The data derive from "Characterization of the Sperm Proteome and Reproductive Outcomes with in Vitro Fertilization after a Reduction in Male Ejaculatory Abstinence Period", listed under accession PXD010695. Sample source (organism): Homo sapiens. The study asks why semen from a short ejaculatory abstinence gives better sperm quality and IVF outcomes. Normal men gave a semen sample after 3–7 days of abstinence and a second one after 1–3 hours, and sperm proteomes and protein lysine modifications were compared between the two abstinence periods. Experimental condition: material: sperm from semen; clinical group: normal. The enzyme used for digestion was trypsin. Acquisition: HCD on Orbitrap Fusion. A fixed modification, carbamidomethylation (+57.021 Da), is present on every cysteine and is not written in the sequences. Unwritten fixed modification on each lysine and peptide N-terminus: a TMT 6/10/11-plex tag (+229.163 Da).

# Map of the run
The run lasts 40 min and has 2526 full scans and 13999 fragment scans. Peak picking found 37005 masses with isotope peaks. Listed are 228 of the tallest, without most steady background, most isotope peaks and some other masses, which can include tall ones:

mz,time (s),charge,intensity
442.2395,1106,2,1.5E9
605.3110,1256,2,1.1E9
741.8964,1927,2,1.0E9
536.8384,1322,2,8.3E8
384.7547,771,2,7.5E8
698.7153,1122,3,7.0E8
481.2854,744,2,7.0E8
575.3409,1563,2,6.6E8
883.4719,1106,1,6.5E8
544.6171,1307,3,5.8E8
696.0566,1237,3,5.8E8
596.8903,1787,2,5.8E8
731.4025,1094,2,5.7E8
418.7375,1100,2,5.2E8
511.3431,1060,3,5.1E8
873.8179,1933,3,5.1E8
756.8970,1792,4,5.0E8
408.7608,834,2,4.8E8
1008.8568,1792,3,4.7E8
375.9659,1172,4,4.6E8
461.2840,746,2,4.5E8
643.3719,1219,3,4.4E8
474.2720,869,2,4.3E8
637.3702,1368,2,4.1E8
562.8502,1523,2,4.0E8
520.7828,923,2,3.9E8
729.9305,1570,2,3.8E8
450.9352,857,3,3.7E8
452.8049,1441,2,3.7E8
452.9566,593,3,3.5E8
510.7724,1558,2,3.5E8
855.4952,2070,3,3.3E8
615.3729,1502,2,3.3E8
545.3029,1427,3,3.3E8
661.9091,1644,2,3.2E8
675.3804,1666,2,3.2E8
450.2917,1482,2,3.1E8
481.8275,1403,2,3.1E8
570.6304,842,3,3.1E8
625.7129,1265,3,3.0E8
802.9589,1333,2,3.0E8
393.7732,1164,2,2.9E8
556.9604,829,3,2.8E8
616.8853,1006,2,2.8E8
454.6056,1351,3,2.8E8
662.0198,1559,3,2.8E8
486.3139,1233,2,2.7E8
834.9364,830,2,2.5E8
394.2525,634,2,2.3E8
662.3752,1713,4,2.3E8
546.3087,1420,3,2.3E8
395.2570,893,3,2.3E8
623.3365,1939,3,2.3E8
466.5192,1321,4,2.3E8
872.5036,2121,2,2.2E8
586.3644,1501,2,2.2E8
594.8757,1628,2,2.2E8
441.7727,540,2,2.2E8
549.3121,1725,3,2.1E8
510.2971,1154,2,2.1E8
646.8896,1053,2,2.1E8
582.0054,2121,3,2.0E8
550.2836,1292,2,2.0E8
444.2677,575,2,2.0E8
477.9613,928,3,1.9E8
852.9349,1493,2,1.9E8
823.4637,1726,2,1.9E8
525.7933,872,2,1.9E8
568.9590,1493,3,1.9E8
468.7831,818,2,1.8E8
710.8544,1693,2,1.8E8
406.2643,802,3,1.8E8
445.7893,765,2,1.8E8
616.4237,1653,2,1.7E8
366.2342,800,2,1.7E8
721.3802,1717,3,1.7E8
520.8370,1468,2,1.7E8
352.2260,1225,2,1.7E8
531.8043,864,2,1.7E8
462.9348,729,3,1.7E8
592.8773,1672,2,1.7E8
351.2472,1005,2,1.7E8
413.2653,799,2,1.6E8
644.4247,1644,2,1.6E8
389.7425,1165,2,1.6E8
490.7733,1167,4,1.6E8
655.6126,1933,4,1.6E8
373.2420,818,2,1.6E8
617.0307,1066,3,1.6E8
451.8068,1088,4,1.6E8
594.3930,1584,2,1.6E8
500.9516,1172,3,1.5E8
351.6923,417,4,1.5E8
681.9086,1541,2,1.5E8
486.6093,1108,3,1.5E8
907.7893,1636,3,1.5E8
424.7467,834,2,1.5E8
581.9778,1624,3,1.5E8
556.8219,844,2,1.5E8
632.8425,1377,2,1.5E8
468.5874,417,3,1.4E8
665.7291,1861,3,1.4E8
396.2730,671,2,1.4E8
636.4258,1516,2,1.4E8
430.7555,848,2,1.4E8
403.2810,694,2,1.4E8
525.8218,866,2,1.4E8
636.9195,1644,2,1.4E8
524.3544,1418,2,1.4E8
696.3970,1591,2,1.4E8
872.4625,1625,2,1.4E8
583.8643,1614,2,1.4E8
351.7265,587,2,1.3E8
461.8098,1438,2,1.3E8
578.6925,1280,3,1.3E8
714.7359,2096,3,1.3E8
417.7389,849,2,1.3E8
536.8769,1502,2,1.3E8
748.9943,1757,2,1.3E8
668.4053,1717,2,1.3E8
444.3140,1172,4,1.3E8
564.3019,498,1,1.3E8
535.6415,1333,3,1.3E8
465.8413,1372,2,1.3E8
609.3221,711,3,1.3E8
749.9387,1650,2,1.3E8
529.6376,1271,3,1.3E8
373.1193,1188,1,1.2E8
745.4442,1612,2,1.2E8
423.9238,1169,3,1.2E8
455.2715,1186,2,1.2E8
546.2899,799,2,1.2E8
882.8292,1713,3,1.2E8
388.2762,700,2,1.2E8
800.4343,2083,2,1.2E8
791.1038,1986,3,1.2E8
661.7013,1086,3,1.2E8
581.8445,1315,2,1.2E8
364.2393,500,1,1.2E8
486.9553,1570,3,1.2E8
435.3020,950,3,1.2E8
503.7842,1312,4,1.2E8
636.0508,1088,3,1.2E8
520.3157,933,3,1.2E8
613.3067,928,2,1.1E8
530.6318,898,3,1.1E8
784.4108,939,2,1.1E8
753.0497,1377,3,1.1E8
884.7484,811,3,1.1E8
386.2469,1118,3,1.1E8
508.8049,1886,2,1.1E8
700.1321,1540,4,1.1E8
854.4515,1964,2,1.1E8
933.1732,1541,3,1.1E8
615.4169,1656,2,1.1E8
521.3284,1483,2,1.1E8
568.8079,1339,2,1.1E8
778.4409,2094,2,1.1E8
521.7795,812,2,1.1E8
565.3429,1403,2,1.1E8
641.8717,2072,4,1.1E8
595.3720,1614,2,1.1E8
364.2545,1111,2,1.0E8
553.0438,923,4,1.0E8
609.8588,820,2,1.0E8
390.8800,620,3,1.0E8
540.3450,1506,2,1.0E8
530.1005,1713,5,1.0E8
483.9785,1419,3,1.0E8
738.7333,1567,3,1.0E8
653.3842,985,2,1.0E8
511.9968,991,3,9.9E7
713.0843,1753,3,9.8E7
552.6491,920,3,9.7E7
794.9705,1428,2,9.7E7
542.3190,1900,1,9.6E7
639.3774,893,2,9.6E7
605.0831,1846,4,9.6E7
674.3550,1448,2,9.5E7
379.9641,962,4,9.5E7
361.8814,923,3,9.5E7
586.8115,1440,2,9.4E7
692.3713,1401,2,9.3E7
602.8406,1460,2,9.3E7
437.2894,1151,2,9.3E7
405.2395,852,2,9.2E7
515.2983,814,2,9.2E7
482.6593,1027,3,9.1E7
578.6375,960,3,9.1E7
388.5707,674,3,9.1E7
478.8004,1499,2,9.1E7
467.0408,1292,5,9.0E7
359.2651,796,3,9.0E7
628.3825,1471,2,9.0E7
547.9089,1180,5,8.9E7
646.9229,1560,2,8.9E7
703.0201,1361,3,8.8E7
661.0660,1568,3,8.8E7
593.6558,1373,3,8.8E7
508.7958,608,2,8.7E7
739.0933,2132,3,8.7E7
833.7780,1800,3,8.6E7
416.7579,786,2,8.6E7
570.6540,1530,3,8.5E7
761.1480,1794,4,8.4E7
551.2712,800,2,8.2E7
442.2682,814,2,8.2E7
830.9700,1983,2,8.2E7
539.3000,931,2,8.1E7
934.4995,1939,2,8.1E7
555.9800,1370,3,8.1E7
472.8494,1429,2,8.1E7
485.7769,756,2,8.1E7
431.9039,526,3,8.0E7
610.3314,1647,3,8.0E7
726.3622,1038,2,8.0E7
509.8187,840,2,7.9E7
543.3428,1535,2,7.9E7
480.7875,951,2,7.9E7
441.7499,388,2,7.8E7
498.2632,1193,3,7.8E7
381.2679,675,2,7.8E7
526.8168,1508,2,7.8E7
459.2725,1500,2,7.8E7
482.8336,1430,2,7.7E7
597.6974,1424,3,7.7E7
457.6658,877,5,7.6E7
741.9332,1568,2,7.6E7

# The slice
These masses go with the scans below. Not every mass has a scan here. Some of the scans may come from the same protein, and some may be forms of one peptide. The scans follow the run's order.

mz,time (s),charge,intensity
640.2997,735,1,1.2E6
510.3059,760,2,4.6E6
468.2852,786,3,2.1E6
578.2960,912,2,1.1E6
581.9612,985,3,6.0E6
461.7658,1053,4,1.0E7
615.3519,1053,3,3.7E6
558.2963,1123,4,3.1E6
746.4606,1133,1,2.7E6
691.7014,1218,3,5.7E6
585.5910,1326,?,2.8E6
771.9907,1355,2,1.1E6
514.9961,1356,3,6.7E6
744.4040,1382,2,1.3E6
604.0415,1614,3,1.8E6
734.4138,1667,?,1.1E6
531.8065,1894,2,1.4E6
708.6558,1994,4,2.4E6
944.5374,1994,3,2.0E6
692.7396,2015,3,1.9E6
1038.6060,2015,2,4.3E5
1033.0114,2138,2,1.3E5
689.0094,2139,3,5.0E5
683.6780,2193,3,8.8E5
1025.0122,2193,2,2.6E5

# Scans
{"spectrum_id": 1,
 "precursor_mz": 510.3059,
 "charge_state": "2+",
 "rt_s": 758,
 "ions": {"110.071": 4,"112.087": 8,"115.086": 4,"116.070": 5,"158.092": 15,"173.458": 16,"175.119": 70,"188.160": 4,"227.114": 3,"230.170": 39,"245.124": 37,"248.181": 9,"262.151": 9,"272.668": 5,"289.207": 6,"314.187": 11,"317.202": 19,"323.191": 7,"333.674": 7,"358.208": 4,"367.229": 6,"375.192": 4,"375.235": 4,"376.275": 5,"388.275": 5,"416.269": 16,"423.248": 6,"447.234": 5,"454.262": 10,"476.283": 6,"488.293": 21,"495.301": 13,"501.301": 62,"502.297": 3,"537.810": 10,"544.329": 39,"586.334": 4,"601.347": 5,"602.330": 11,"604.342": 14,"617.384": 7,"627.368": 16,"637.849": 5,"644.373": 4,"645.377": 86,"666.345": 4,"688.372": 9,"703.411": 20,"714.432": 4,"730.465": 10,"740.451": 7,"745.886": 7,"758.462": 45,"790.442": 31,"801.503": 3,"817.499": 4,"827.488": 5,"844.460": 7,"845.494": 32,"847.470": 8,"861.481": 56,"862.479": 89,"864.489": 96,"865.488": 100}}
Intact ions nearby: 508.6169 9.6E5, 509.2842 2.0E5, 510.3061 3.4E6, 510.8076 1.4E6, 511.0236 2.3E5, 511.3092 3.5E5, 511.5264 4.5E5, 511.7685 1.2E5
Peak annotations: y1 175.119, y2 262.151, y3 375.235, y4 476.283, y5 604.342, y6 703.411, b1 317.202, b2 416.269, b3 544.329, b4 645.377, b5 758.462, b6 845.494, y1-17 158.092, y2-17 245.124, y3-17 358.208, y5-18 586.334, b4-18 627.368, b5-18 740.451, b6-18 827.488, a1 289.207, a2 388.275, a4 617.384, a5 730.465, a6 817.499, prec-18^2 501.301, R-17 immonium 112.087, intact tag 230.170
Putative IDs:
- SVQTISR	0.99
From: Coiled-coil domain-containing protein 27 (CCDC27, Q2M243)

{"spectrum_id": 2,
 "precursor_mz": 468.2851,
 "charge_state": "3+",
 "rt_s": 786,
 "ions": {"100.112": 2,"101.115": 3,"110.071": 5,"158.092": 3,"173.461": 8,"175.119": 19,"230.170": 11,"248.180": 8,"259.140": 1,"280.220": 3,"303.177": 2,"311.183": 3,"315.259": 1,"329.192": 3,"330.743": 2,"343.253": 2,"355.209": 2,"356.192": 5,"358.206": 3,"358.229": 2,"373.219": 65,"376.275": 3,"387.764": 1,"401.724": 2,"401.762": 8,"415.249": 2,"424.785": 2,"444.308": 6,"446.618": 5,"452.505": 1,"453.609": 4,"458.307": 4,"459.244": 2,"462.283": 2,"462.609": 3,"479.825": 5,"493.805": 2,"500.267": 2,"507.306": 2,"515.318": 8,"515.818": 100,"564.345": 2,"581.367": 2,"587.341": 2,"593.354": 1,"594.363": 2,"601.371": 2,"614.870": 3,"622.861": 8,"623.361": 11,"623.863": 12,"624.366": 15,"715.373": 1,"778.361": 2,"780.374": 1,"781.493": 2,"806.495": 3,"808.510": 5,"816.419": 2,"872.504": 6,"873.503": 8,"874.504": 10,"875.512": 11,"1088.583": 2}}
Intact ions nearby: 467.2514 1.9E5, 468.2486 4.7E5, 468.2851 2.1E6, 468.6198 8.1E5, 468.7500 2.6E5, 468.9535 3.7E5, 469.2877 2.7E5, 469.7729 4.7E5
Peak annotations: y1 175.119, y3 373.219, y6 715.373, y7 816.419, b3^2 401.762, b4^2 458.307, b5^2 515.818, b6^2 564.345, b7^2 614.870, y1-17 158.092, y2-17 259.140, y3-18 355.209, y3-17 356.192, b5-17^2 507.306, prec-18^3 462.283, prec-17^3 462.609, intact tag 230.170
Putative IDs:
- KTNIDPTR	0.99
From: Centrosomal protein of 76 kDa (CEP76, Q8TAP6)

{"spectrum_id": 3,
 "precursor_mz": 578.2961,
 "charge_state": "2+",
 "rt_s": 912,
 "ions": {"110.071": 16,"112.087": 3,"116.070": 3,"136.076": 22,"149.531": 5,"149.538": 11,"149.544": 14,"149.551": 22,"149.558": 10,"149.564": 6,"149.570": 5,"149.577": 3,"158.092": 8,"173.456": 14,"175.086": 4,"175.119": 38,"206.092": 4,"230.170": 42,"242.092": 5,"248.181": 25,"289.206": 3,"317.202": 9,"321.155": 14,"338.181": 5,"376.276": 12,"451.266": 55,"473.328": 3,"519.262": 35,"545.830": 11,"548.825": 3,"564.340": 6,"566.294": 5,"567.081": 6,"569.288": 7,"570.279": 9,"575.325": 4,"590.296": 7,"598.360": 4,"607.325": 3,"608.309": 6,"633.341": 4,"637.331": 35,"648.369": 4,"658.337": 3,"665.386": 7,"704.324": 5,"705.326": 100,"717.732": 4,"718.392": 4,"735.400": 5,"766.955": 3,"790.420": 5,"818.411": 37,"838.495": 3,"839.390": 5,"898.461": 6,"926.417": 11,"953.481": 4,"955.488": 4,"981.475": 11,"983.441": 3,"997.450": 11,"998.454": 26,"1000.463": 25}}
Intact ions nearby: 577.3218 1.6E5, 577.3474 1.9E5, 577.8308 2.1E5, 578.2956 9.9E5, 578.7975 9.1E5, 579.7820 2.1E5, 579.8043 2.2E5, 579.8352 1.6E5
Peak annotations: y1 175.119, y2 338.181, y3 451.266, y4 566.294, y5 637.331, y7 839.390, b1 317.202, b3 519.262, b4 590.296, b5 705.326, b6 818.411, b7 981.475, y1-17 158.092, y2-17 321.155, a1 289.206, a6 790.420, a7 953.481, prec-18^2 569.288, R-17 immonium 112.087, Y immonium 136.076, intact tag 230.170
Putative IDs:
- SSDAN(deam)LYR	0.99
From: Cathelicidin antimicrobial peptide (CAMP, P49913)

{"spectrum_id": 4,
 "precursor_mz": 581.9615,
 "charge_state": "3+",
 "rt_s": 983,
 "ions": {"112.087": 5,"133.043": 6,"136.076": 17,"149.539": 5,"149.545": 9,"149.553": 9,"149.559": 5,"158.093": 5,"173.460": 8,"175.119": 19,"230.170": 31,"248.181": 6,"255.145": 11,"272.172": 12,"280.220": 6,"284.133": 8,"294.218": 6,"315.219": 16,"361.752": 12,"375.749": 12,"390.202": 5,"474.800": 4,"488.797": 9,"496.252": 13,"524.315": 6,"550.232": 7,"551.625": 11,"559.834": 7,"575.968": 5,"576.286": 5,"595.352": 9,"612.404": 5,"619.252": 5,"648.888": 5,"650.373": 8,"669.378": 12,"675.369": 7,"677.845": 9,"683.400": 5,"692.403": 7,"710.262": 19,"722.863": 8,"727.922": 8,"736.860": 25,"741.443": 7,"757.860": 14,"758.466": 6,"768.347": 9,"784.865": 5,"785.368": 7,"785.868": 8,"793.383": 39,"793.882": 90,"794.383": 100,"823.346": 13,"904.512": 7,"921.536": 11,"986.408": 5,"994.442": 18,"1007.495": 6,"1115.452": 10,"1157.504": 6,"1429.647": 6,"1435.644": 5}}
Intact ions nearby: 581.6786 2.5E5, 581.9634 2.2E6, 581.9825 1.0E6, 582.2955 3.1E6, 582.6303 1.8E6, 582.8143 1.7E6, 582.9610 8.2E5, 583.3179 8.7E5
Peak annotations: y1 175.119, y2 272.172, y3^2 315.219, y4 758.466, y5 921.536, y8^2 677.845, b1 390.202, b2 550.232, b3 710.262, b4 823.346, b5 986.408, b6 1115.452, b7^2 736.860, y1-17 158.093, y2-17 255.145, y3-17 612.404, y4-17 741.443, y5-17 904.512, prec-17^3 576.286, internal-YEK 650.373, R-17 immonium 112.087, C(cam) immonium 133.043, Y immonium 136.076, intact tag 230.170
Putative IDs:
- CCCIYEKPR	0.99
From: E3 ubiquitin-protein ligase PPP1R11 (PPP1R11, O60927)

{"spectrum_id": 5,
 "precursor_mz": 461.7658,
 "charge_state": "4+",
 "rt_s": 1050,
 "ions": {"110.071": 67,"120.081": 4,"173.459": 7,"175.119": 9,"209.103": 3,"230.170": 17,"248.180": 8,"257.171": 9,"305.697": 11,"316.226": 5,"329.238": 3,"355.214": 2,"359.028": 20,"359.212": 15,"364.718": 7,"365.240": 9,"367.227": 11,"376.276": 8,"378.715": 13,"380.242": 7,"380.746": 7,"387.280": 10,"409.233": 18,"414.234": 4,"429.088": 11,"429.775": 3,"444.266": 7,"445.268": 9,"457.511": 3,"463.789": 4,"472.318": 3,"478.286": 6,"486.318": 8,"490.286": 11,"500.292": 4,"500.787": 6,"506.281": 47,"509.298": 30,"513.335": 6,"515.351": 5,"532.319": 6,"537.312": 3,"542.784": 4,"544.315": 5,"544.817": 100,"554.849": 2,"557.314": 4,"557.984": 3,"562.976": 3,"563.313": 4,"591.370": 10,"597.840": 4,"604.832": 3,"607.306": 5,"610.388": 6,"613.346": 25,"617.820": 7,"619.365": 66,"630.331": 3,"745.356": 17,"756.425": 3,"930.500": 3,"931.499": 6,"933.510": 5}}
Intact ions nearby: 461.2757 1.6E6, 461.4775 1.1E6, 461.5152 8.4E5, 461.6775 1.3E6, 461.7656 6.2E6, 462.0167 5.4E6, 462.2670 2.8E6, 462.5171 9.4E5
Peak annotations: y1 175.119, y3^2 316.226, y4^2 380.746, y5^2 445.268, y6^2 509.298, y7^2 544.817, y8^2 613.346, y8^3 409.233, b1 359.212, b2 506.281, b3 619.365, b4 756.425, b4^2 378.715, b5^2 414.234, b7^2 542.784, b8^2 607.306, b10^3 557.314, y2-17 515.351, y6-18^2 500.292, y6-17^2 500.787, y8-17^2 604.832, a2 478.286, a3 591.370, prec-17^4 457.511, internal-HA 209.103, H immonium 110.071, F immonium 120.081, intact tag 230.170
Putative IDs:
- EFLHAQEEVKR	0.99
From: 26S proteasome regulatory subunit 6B (PSMC4, P43686)

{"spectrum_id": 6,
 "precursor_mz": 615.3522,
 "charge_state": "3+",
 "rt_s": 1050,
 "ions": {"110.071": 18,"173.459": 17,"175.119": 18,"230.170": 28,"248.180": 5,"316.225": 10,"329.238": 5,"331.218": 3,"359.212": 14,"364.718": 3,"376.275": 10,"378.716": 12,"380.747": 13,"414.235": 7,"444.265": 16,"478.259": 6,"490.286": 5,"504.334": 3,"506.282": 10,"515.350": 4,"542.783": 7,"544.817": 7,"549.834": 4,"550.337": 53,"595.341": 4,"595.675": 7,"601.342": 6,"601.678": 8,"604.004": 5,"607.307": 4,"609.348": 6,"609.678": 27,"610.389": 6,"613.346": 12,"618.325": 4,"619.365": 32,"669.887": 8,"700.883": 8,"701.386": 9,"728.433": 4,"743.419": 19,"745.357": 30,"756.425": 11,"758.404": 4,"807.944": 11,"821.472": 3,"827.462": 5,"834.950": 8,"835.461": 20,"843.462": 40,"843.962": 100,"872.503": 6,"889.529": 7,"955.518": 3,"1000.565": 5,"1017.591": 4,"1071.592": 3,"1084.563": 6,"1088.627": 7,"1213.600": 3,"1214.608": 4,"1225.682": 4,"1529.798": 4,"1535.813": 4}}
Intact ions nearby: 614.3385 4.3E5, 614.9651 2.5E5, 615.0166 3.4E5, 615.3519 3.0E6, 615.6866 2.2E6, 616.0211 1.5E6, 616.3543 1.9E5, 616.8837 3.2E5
The same neutral mass as scan 5, in a different charge state and at about the same time. Recurring here: that scan's b5^2, b7^2, b8^2, y1, y3^2, y4^2, y7^2 and y8^2.
Peak annotations: y1 175.119, y3^2 316.225, y4^2 380.747, y5 889.529, y6 1017.591, y7 1088.627, y7^2 544.817, y8 1225.682, y8^2 613.346, y9^2 669.887, y10^2 743.419, b1 359.212, b2 506.282, b3 619.365, b4 756.425, b4^2 378.716, b5 827.462, b5^2 414.235, b6 955.518, b6^2 478.259, b7 1084.563, b7^2 542.783, b8 1213.600, b8^2 607.307, b10^2 835.461, y2-17 515.350, y5-17 872.503, y6-17 1000.565, y7-17 1071.592, a1 331.218, a4 728.433, prec-18^3 609.348, prec-17^3 609.678, H immonium 110.071, intact tag 230.170, b8 iso1 1214.608
Putative IDs:
- EFLHAQEEVKR	0.99
From: 26S proteasome regulatory subunit 6B (PSMC4, P43686)

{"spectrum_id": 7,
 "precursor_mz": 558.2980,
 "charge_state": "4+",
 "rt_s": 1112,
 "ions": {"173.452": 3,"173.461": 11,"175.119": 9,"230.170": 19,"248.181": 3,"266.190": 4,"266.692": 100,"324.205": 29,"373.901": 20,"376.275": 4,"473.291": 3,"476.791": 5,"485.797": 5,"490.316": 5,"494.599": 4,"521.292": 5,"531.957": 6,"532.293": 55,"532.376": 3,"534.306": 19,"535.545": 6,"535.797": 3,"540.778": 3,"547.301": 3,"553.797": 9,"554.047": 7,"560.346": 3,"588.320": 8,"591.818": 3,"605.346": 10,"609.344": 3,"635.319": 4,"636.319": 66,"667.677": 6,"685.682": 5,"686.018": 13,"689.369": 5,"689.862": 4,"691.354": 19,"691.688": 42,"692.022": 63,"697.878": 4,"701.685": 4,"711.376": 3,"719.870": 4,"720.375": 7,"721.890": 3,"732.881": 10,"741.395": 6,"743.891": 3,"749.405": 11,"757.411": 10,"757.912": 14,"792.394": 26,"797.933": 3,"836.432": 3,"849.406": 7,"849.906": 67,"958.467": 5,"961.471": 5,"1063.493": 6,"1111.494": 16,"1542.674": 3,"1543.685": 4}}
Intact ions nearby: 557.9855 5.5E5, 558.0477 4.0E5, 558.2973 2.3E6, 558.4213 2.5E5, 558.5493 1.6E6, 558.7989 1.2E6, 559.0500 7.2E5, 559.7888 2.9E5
Peak annotations: y1 175.119, y2 532.376, y2^2 266.692, y3^2 324.205, y5^2 560.346, y5^3 373.901, y7^2 697.878, y8^2 741.395, y8^3 494.599, y9^2 797.933, y9^3 532.293, b3 521.292, b4 636.319, b5 749.405, b6 836.432, b8 1111.494, b10^2 792.394, b11^2 849.906, y6-17^2 609.344, y7-17^2 689.369, y8-17^2 732.881, prec-18^4 553.797, prec-17^4 554.047, internal-DK 473.291, internal-DKD 588.320, intact tag 230.170
Putative IDs:
- GSFDISCDKDN(deam)KR	0.99
From: Cathelicidin antimicrobial peptide (CAMP, P49913)

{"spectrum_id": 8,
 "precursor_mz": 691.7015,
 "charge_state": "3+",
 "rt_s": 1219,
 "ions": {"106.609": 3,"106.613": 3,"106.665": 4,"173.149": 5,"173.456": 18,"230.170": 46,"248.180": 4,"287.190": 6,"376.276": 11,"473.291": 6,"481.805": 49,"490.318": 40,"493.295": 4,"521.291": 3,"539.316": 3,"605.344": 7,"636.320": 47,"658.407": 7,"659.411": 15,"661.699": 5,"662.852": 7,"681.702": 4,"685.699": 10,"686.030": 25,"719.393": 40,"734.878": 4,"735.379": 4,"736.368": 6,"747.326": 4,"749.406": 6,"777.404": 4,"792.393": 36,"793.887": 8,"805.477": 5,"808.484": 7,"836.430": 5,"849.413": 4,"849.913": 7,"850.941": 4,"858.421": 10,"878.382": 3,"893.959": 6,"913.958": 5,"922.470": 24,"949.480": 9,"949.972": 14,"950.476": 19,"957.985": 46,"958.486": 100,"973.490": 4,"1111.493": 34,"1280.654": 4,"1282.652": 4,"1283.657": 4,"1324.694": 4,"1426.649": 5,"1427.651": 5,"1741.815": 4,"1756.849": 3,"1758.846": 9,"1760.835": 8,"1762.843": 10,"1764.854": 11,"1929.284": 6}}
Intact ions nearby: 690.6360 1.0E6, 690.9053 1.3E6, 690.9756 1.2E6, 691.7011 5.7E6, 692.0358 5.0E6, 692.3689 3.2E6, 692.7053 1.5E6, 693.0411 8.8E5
Compared with scan 7, the neutral mass is about 157.08 Da lighter. Shared peaks include scan 7's b3, b4, b5, b6, b8 and b10^2. Shifted by that mass, divided by the ion's charge: that scan's y5^2 to 481.805 (y4^2 here), y8^2 to 662.852 (y7^2 here), y9^2 to 719.393 (y8^2 here).
Peak annotations: y1 376.276, y2 490.318, y3 605.344, y4^2 481.805, y5^2 539.316, y7 1324.694, y7^2 662.852, y8^2 719.393, y11^2 893.959, b1 287.190, b3 521.291, b4 636.320, b5 749.406, b6 836.430, b8 1111.493, b9^2 734.878, b10^2 792.393, b11^2 849.413, y2-17 473.291, a3 493.295, prec-18^3 685.699, prec-17^3 686.030, intact tag 230.170, b9^2 iso1 735.379, b11^2 iso1 849.913
Putative IDs:
- GSFDISCDKDNK	0.99
From: Cathelicidin antimicrobial peptide (CAMP, P49913)

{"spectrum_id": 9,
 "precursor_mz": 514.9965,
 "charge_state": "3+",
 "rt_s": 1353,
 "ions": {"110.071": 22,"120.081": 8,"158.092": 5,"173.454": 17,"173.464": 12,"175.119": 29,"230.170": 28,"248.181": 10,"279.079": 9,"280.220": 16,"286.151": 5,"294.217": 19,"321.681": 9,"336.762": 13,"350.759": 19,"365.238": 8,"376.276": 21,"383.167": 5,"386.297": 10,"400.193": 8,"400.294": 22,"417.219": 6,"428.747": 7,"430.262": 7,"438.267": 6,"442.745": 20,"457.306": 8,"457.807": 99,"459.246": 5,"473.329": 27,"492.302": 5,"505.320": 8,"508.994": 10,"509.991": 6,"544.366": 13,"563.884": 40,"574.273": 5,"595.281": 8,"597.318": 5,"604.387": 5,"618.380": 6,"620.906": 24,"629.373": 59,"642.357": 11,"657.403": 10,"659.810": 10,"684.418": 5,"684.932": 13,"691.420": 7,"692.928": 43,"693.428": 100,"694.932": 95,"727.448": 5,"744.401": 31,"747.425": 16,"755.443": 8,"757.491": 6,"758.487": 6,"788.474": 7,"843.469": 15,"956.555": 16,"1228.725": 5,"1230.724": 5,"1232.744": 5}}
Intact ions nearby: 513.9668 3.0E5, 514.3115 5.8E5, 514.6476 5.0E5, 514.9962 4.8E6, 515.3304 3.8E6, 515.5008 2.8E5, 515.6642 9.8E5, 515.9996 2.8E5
Peak annotations: y1 175.119, y3 417.219, y5 629.373, y6 744.401, y7 843.469, y8 956.555, b1^2 294.217, b2^2 350.759, b3^2 400.294, b4^2 457.807, b6^2 563.884, b7^2 620.906, b8^2 684.932, y1-17 158.092, y2-17 286.151, y3-17 400.193, prec-18^3 508.994, intact tag 230.170
Putative IDs:
- KLVDLVNQR	0.99
From: [F-actin]-monooxygenase MICAL1 (MICAL1, Q8TDZ2)

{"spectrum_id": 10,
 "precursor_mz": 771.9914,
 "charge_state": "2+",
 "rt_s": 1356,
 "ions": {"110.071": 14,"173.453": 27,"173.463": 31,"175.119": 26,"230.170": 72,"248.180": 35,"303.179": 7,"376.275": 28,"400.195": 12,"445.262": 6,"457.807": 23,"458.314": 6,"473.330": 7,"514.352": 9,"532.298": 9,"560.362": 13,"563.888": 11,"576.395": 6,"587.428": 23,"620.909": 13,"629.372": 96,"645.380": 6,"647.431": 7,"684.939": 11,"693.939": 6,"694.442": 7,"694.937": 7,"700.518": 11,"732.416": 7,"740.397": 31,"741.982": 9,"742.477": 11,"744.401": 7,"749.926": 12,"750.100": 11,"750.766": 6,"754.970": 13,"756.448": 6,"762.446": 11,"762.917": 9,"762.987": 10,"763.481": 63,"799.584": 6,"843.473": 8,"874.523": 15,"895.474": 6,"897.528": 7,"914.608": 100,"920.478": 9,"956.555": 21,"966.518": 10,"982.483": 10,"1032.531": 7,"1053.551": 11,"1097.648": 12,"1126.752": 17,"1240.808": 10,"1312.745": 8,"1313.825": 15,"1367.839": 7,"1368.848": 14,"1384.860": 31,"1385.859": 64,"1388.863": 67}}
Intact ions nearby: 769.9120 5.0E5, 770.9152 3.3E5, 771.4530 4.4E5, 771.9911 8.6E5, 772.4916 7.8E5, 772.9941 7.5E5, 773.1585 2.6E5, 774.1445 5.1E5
Same neutral mass as scan 9, in a different charge state and at about the same time. Recurring here: that scan's b6^2, b7^2, b8^2, y1, y5, y6, y7 and y8.
Peak annotations: y1 175.119, y2 303.179, y5 629.372, y6 744.401, y7 843.473, y8 956.555, b1 587.428, b2 700.518, b3 799.584, b4 914.608, b4^2 457.807, b5^2 514.352, b6 1126.752, b6^2 563.888, b7 1240.808, b7^2 620.909, b8 1368.848, b8^2 684.939, y3-17 400.195, prec-18^2 762.987, prec-17^2 763.481, intact tag 230.170
Putative IDs:
- KLVDLVNQR	0.99
From: [F-actin]-monooxygenase MICAL1 (MICAL1, Q8TDZ2)

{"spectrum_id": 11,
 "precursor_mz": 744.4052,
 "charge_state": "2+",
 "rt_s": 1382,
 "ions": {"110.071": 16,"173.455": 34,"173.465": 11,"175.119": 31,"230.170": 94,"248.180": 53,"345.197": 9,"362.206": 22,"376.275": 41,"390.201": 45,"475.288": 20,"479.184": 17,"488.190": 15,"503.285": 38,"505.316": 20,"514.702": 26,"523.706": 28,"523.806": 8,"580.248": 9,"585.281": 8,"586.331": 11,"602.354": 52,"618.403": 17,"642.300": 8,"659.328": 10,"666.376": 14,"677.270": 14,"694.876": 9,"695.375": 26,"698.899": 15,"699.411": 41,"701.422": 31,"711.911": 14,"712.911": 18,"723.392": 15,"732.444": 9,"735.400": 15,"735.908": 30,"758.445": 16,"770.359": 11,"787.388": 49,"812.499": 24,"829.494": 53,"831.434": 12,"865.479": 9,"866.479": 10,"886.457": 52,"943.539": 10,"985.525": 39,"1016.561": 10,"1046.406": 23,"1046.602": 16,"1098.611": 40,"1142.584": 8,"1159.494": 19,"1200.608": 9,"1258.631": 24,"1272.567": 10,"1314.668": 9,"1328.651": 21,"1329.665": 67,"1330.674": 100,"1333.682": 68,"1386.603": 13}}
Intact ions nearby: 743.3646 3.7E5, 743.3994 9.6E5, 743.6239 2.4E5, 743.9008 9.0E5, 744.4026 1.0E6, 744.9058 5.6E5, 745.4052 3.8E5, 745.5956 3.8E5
Peak annotations: y1 175.119, y6 659.328, y8 787.388, y9 886.457, y10 985.525, y11 1098.611, b1 390.201, b2 503.285, b3 602.354, b4 701.422, b5 758.445, b10 1200.608, y5-17 585.281, y6-17 642.300, y8-17 770.359, a1 362.206, a2 475.288, prec-18^2 735.400, intact tag 230.170
Putative IDs:
- CLVVGAGPCGLR	0.99
From: [F-actin]-monooxygenase MICAL1 (MICAL1, Q8TDZ2)

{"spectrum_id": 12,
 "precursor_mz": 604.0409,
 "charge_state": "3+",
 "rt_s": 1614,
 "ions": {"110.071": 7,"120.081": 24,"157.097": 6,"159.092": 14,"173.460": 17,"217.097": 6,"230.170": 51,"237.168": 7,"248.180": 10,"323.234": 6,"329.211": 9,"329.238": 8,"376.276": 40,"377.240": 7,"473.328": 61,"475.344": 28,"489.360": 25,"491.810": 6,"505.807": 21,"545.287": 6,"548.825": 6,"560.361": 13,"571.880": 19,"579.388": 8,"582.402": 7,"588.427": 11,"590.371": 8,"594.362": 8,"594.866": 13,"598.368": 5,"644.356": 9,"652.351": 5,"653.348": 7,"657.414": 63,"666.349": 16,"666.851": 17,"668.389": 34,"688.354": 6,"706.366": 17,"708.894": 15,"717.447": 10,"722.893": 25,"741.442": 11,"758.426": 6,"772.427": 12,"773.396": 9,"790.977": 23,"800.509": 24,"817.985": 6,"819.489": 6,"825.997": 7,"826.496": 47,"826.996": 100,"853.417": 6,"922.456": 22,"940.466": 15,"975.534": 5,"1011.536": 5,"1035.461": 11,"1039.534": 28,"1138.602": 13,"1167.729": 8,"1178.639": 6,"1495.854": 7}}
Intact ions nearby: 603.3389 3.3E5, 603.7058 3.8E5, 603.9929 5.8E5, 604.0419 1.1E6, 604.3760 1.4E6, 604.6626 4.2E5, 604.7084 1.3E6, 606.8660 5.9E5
Peak annotations: y1 376.276, y2 475.344, y3 590.371, y5 800.509, y6^2 579.388, y8^2 717.447, b1 377.240, b3 653.348, b4^2 505.807, b7^2 668.389, prec-17^3 598.368, F immonium 120.081, intact tag 230.170
Putative IDs:
- FFEKPIDVK	0.99
From: TBC1 domain family member 8B (TBC1D8B, Q0IIM8)

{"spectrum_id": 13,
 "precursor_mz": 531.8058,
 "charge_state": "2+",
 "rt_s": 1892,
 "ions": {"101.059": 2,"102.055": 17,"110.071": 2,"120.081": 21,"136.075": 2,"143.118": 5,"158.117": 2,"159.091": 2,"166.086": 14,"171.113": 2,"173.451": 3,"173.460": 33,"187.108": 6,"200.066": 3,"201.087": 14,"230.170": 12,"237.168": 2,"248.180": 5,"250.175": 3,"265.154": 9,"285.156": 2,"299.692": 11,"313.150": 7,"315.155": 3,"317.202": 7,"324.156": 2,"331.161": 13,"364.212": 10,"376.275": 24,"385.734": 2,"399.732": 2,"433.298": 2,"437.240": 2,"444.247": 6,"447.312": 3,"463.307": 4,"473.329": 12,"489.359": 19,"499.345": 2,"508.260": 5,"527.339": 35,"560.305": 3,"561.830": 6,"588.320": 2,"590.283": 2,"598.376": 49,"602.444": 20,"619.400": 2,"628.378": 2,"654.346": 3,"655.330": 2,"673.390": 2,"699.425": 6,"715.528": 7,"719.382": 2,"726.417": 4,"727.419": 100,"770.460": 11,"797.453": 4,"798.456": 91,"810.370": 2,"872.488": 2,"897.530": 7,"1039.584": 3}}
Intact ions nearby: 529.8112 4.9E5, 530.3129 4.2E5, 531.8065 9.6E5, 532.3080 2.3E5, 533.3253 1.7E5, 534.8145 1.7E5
Peak annotations: y1 166.086, y2 265.154, b1 317.202, b3 527.339, b4 598.376, b5 727.419, b6 798.456, b7 897.530, a3 499.345, a5 699.425, a6 770.460, internal-AV-28 143.118, internal-AV 171.113, internal-AE 201.087, E immonium 102.055, F immonium 120.081, intact tag 230.170
Putative IDs:
- SPIAEAVF	0.99
From: Low molecular weight phosphotyrosine protein phosphatase (ACP1, P24666)

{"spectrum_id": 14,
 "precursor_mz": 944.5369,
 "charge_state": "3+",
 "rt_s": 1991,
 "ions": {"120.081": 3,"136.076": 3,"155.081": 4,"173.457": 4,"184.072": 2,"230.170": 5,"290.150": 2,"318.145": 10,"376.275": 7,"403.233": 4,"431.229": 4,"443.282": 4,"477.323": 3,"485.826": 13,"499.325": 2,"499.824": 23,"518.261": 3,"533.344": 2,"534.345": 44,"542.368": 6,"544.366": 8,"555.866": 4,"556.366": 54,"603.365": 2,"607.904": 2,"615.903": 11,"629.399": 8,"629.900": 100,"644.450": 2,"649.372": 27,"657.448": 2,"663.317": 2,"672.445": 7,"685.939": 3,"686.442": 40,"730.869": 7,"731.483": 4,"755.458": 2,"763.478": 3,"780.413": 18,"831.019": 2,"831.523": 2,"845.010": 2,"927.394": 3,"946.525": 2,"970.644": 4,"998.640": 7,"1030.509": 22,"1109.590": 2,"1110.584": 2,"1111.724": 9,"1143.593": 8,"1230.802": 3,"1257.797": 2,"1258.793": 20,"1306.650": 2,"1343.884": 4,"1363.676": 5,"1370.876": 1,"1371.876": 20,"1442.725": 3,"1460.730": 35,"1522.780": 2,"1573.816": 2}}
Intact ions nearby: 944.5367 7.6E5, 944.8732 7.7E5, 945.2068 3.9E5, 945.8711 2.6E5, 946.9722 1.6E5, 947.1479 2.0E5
Peak annotations: y1 376.275, y2 477.323, y3 534.345, y4 649.372, y5 780.413, y7 1030.509, y8 1143.593, y9 1306.650, y10 1363.676, y11 1460.730, y11^2 730.869, y12 1573.816, b2 644.450, b3 731.483, b5^2 443.282, b6 998.640, b6^2 499.824, b7 1111.724, b7^2 556.366, b8 1258.793, b8^2 629.900, b9 1371.876, b9^2 686.442, b11^2 763.478, b12^2 845.010, y11-18 1442.725, a6 970.644, a8 1230.802, a9 1343.884, internal-PG 155.081, internal-PGY 318.145, internal-IPGY 431.229, internal-PGYLS 518.261, F immonium 120.081, Y immonium 136.076, intact tag 230.170
Putative IDs:
- GKSPGIIFIPGYLSYMN(deam)GTK	0.99
From: Palmitoyl-protein thioesterase ABHD10, mitochondrial (ABHD10, Q9NUJ1)

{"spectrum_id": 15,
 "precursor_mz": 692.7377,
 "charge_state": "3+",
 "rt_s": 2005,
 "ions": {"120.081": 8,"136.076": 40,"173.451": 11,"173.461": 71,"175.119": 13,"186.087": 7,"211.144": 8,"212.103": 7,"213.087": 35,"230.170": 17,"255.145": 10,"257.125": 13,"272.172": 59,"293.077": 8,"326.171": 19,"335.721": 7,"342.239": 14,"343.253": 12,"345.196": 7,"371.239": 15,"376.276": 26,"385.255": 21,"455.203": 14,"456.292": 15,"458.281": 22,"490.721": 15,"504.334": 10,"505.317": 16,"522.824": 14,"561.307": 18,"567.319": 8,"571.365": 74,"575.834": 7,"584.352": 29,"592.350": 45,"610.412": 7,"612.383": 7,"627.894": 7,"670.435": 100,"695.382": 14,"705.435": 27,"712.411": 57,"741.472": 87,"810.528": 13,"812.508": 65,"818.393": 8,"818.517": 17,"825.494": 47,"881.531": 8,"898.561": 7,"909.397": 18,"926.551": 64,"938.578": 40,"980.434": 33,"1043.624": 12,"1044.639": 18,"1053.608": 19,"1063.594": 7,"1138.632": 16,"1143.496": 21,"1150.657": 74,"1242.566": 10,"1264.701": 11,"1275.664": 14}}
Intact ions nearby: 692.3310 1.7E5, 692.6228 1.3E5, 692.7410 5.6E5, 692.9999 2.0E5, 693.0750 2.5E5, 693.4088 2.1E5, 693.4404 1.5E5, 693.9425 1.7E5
Peak annotations: y1 175.119, y2 272.172, y3 385.255, y4 456.292, y5 584.352, y6 712.411, y7 825.494, y8 938.578, y9 1053.608, y10 1150.657, y10^2 575.834, y11 1264.701, b1 345.196, b2 458.281, b3 571.365, b4 670.435, b5 741.472, b6 812.508, b7 926.551, b9 1138.632, y2-17 255.145, y5-17 567.319, y6-17 695.382, a7 898.561, internal-AN 186.087, internal-LP 211.144, internal-NP 212.103, internal-PD 213.087, internal-QQ 257.125, internal-PDL 326.171, intact tag 230.170
Putative IDs:
- DLLVAANPDLLQQALPR	0.99
From: Actin-like protein 10 (ACTL10, Q5JWF8)

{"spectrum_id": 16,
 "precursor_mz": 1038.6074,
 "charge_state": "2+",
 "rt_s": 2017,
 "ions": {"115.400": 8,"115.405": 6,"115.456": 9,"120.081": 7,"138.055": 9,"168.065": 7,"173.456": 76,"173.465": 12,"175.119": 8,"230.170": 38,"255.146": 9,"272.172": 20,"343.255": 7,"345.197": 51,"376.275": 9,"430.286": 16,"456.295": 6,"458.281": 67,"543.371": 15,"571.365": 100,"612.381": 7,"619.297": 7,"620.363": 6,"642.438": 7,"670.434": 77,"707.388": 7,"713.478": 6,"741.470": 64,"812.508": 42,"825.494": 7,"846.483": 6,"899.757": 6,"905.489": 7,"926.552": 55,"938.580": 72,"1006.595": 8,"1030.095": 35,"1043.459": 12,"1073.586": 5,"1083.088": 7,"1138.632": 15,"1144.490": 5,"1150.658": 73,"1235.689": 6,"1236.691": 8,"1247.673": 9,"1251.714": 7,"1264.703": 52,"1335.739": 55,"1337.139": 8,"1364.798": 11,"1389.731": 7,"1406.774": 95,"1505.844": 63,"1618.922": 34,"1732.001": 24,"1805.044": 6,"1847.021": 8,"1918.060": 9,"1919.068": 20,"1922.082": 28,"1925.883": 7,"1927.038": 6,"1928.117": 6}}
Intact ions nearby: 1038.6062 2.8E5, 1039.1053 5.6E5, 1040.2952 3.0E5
Same neutral mass as scan 15, in a different charge state and at about the same time. The peaks in common include that scan's b9, y1, y2, y4, y7, y8, y10 and y11.
Peak annotations: y1 175.119, y2 272.172, y4 456.295, y7 825.494, y8 938.580, y10 1150.658, y11 1264.703, y12 1335.739, y13 1406.774, y14 1505.844, y15 1618.922, y16 1732.001, b1 345.197, b2 458.281, b3 571.365, b4 670.434, b5 741.470, b6 812.508, b7 926.552, b9 1138.632, b10 1251.714, b11 1364.798, b15 1805.044, y2-17 255.146, y11-17 1247.673, a2 430.286, a3 543.371, a4 642.438, a5 713.478, prec-17^2 1030.095, intact tag 230.170
Putative IDs:
- DLLVAANPDLLQQALPR	0.99
From: Actin-like protein 10 (ACTL10, Q5JWF8)

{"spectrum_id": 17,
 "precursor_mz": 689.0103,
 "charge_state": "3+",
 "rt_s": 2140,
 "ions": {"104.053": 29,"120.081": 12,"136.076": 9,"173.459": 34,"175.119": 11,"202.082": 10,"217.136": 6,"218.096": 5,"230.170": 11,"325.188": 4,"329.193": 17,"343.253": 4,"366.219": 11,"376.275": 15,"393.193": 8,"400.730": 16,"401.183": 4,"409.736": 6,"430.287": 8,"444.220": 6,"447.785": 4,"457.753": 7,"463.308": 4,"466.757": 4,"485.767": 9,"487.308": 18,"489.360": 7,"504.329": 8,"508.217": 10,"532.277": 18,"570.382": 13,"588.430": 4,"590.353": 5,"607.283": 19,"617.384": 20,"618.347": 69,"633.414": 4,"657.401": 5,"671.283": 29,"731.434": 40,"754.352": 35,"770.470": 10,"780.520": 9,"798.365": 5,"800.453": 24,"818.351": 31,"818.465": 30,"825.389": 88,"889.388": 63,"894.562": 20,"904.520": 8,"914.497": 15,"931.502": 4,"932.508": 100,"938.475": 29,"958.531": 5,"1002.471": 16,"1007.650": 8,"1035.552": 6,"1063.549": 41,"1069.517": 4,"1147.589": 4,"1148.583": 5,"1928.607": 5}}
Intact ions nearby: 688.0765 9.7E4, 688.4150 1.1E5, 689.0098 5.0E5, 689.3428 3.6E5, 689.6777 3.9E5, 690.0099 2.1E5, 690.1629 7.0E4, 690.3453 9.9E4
Peak annotations: y1 175.119, y3 393.193, y4 508.217, y5 671.283, y6 818.351, y7 889.388, y8 1002.471, b2 430.287, b3 487.308, b4 618.347, b5 731.434, b6 818.465, b7 932.508, b8 1063.549, y3-64 329.193, y4-64 444.220, y5-64 607.283, y6-64 754.352, y7-64 825.389, y8-64 938.475, y9-64 1069.517, b6-18 800.453, b7-18 914.497, a4 590.353, a7 904.520, a8 1035.552, internal-SN 202.082, M immonium 104.053, F immonium 120.081, Y immonium 136.076, intact tag 230.170
Putative IDs:
- TVGMLSNMIAFYDM(ox)AR	0.99
From: V-type proton ATPase catalytic subunit A (ATP6V1A, P38606)

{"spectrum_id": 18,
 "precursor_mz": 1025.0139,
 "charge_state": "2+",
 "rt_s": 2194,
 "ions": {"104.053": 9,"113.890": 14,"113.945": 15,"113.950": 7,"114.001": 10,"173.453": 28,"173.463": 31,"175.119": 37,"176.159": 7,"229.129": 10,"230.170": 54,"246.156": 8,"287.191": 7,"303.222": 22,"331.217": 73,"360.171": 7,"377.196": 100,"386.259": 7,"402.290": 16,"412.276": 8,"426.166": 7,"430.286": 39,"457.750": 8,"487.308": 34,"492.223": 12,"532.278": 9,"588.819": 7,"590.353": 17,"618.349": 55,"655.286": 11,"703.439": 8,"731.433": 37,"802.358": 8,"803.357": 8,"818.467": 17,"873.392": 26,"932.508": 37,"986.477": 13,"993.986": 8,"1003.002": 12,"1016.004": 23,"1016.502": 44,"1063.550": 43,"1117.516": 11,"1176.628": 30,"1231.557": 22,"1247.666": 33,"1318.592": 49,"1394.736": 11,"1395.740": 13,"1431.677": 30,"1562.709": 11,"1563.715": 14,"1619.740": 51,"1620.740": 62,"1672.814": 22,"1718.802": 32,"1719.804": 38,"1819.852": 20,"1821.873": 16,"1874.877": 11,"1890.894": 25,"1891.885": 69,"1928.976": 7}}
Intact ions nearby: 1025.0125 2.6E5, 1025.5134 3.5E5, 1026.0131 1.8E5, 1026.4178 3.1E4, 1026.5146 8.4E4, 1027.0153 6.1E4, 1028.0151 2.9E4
Compared with scan 17, the neutral mass is about 16.00 Da lighter. Shared peaks include scan 17's b2, b3, b4, b5, b6, b7, b8 and y1. Shifted by that mass: that scan's y3 to 377.196, y4 to 492.223, y5 to 655.286, y6 to 802.358, y7 to 873.392.
Peak annotations: y1 175.119, y2 246.156, y3 377.196, y4 492.223, y5 655.286, y6 802.358, y7 873.392, y8 986.477, y9 1117.516, y10 1231.557, y11 1318.592, y12 1431.677, y13 1562.709, y14 1619.740, y15 1718.802, b1 331.217, b2 430.286, b3 487.308, b4 618.349, b5 731.433, b6 818.467, b7 932.508, b8 1063.550, b9 1176.628, b10 1247.666, b11 1394.736, b13 1672.814, y2-17 229.129, y3-17 360.171, b2-18 412.276, a1 303.222, a2 402.290, a4 590.353, a5 703.439, prec-18^2 1016.004, prec-17^2 1016.502, internal-FYD 426.166, M immonium 104.053, intact tag 230.170, y6 iso1 803.357, b11 iso1 1395.740, y13 iso1 1563.715, y14 iso1 1620.740, y15 iso1 1719.804
Putative IDs:
- TVGMLSNMIAFYDMAR	0.99
From: V-type proton ATPase catalytic subunit A (ATP6V1A, P38606)

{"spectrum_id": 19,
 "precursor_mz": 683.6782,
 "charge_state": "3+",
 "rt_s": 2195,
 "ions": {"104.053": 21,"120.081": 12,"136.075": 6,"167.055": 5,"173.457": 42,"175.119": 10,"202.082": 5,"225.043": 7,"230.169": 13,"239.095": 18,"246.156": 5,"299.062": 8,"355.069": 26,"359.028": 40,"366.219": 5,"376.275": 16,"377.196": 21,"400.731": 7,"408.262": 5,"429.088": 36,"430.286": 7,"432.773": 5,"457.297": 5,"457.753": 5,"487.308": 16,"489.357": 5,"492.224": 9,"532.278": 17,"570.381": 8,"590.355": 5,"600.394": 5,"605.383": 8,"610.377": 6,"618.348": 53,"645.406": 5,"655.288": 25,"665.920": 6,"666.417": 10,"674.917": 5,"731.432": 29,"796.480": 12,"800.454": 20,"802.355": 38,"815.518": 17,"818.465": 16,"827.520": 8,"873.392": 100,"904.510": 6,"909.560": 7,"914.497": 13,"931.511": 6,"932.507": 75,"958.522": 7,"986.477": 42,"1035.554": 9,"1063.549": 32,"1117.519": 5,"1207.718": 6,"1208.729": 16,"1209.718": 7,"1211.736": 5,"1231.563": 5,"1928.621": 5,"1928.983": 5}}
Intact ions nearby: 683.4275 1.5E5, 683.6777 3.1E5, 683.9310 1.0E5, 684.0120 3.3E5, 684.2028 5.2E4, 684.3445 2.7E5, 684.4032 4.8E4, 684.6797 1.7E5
Same neutral mass as scan 18, at another charge and at about the same time. Shared peaks include scan 18's y3, y4, y5, y6, y7, y8, y9 and y10.
Peak annotations: y1 175.119, y2 246.156, y3 377.196, y4 492.224, y5 655.288, y6 802.355, y7 873.392, y8 986.477, y9 1117.519, y10 1231.563, b2 430.286, b3 487.308, b4 618.348, b5 731.432, b6 818.465, b7 932.507, b8 1063.549, b6-18 800.454, b7-18 914.497, a4 590.355, a7 904.510, a8 1035.554, internal-SN 202.082, M immonium 104.053, F immonium 120.081, Y immonium 136.075, intact tag 230.169
Putative IDs:
- TVGMLSNMIAFYDMAR	0.99
From: V-type proton ATPase catalytic subunit A (ATP6V1A, P38606)

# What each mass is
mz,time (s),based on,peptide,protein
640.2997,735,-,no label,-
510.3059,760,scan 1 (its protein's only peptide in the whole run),SVQTISR,CCDC27 (rests on one peptide)
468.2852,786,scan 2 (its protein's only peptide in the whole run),KTNIDPTR,CEP76 (rests on one peptide)
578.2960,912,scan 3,SSDAN(deam)LYR,CAMP
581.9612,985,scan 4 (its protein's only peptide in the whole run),CCCIYEKPR,PPP1R11 (rests on one peptide)
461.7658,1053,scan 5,EFLHAQEEVKR,PSMC4
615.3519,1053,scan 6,EFLHAQEEVKR,PSMC4
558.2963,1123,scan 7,GSFDISCDKDN(deam)KR,CAMP
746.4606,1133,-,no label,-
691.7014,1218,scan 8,GSFDISCDKDNK,CAMP
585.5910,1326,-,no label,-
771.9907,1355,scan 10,KLVDLVNQR,MICAL1
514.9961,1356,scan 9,KLVDLVNQR,MICAL1
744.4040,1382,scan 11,CLVVGAGPCGLR,MICAL1
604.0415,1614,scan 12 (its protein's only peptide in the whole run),FFEKPIDVK,TBC1D8B (rests on one peptide)
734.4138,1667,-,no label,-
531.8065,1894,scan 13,SPIAEAVF,ACP1
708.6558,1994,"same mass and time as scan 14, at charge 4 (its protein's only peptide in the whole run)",GKSPGIIFIPGYLSYMN(deam)GTK,ABHD10 (rests on one peptide)
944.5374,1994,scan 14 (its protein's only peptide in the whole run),GKSPGIIFIPGYLSYMN(deam)GTK,ABHD10 (rests on one peptide)
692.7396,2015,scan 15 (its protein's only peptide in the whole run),DLLVAANPDLLQQALPR,ACTL10 (rests on one peptide)
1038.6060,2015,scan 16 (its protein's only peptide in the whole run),DLLVAANPDLLQQALPR,ACTL10 (rests on one peptide)
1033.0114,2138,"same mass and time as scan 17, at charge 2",TVGMLSNMIAFYDM(ox)AR,ATP6V1A
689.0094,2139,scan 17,TVGMLSNMIAFYDM(ox)AR,ATP6V1A
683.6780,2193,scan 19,TVGMLSNMIAFYDMAR,ATP6V1A
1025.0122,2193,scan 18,TVGMLSNMIAFYDMAR,ATP6V1A

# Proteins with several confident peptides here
- Scans 3, 7 and 8: 3 peptides of Cathelicidin antimicrobial peptide (CAMP, P49913). These scans cover residues 50-57 and 119-131 of its 170 residues.
- Scans 9, 10 and 11: 2 peptides of [F-actin]-monooxygenase MICAL1 (MICAL1, Q8TDZ2). These scans cover residues 87-98 and 1036-1044 of its 1067 residues.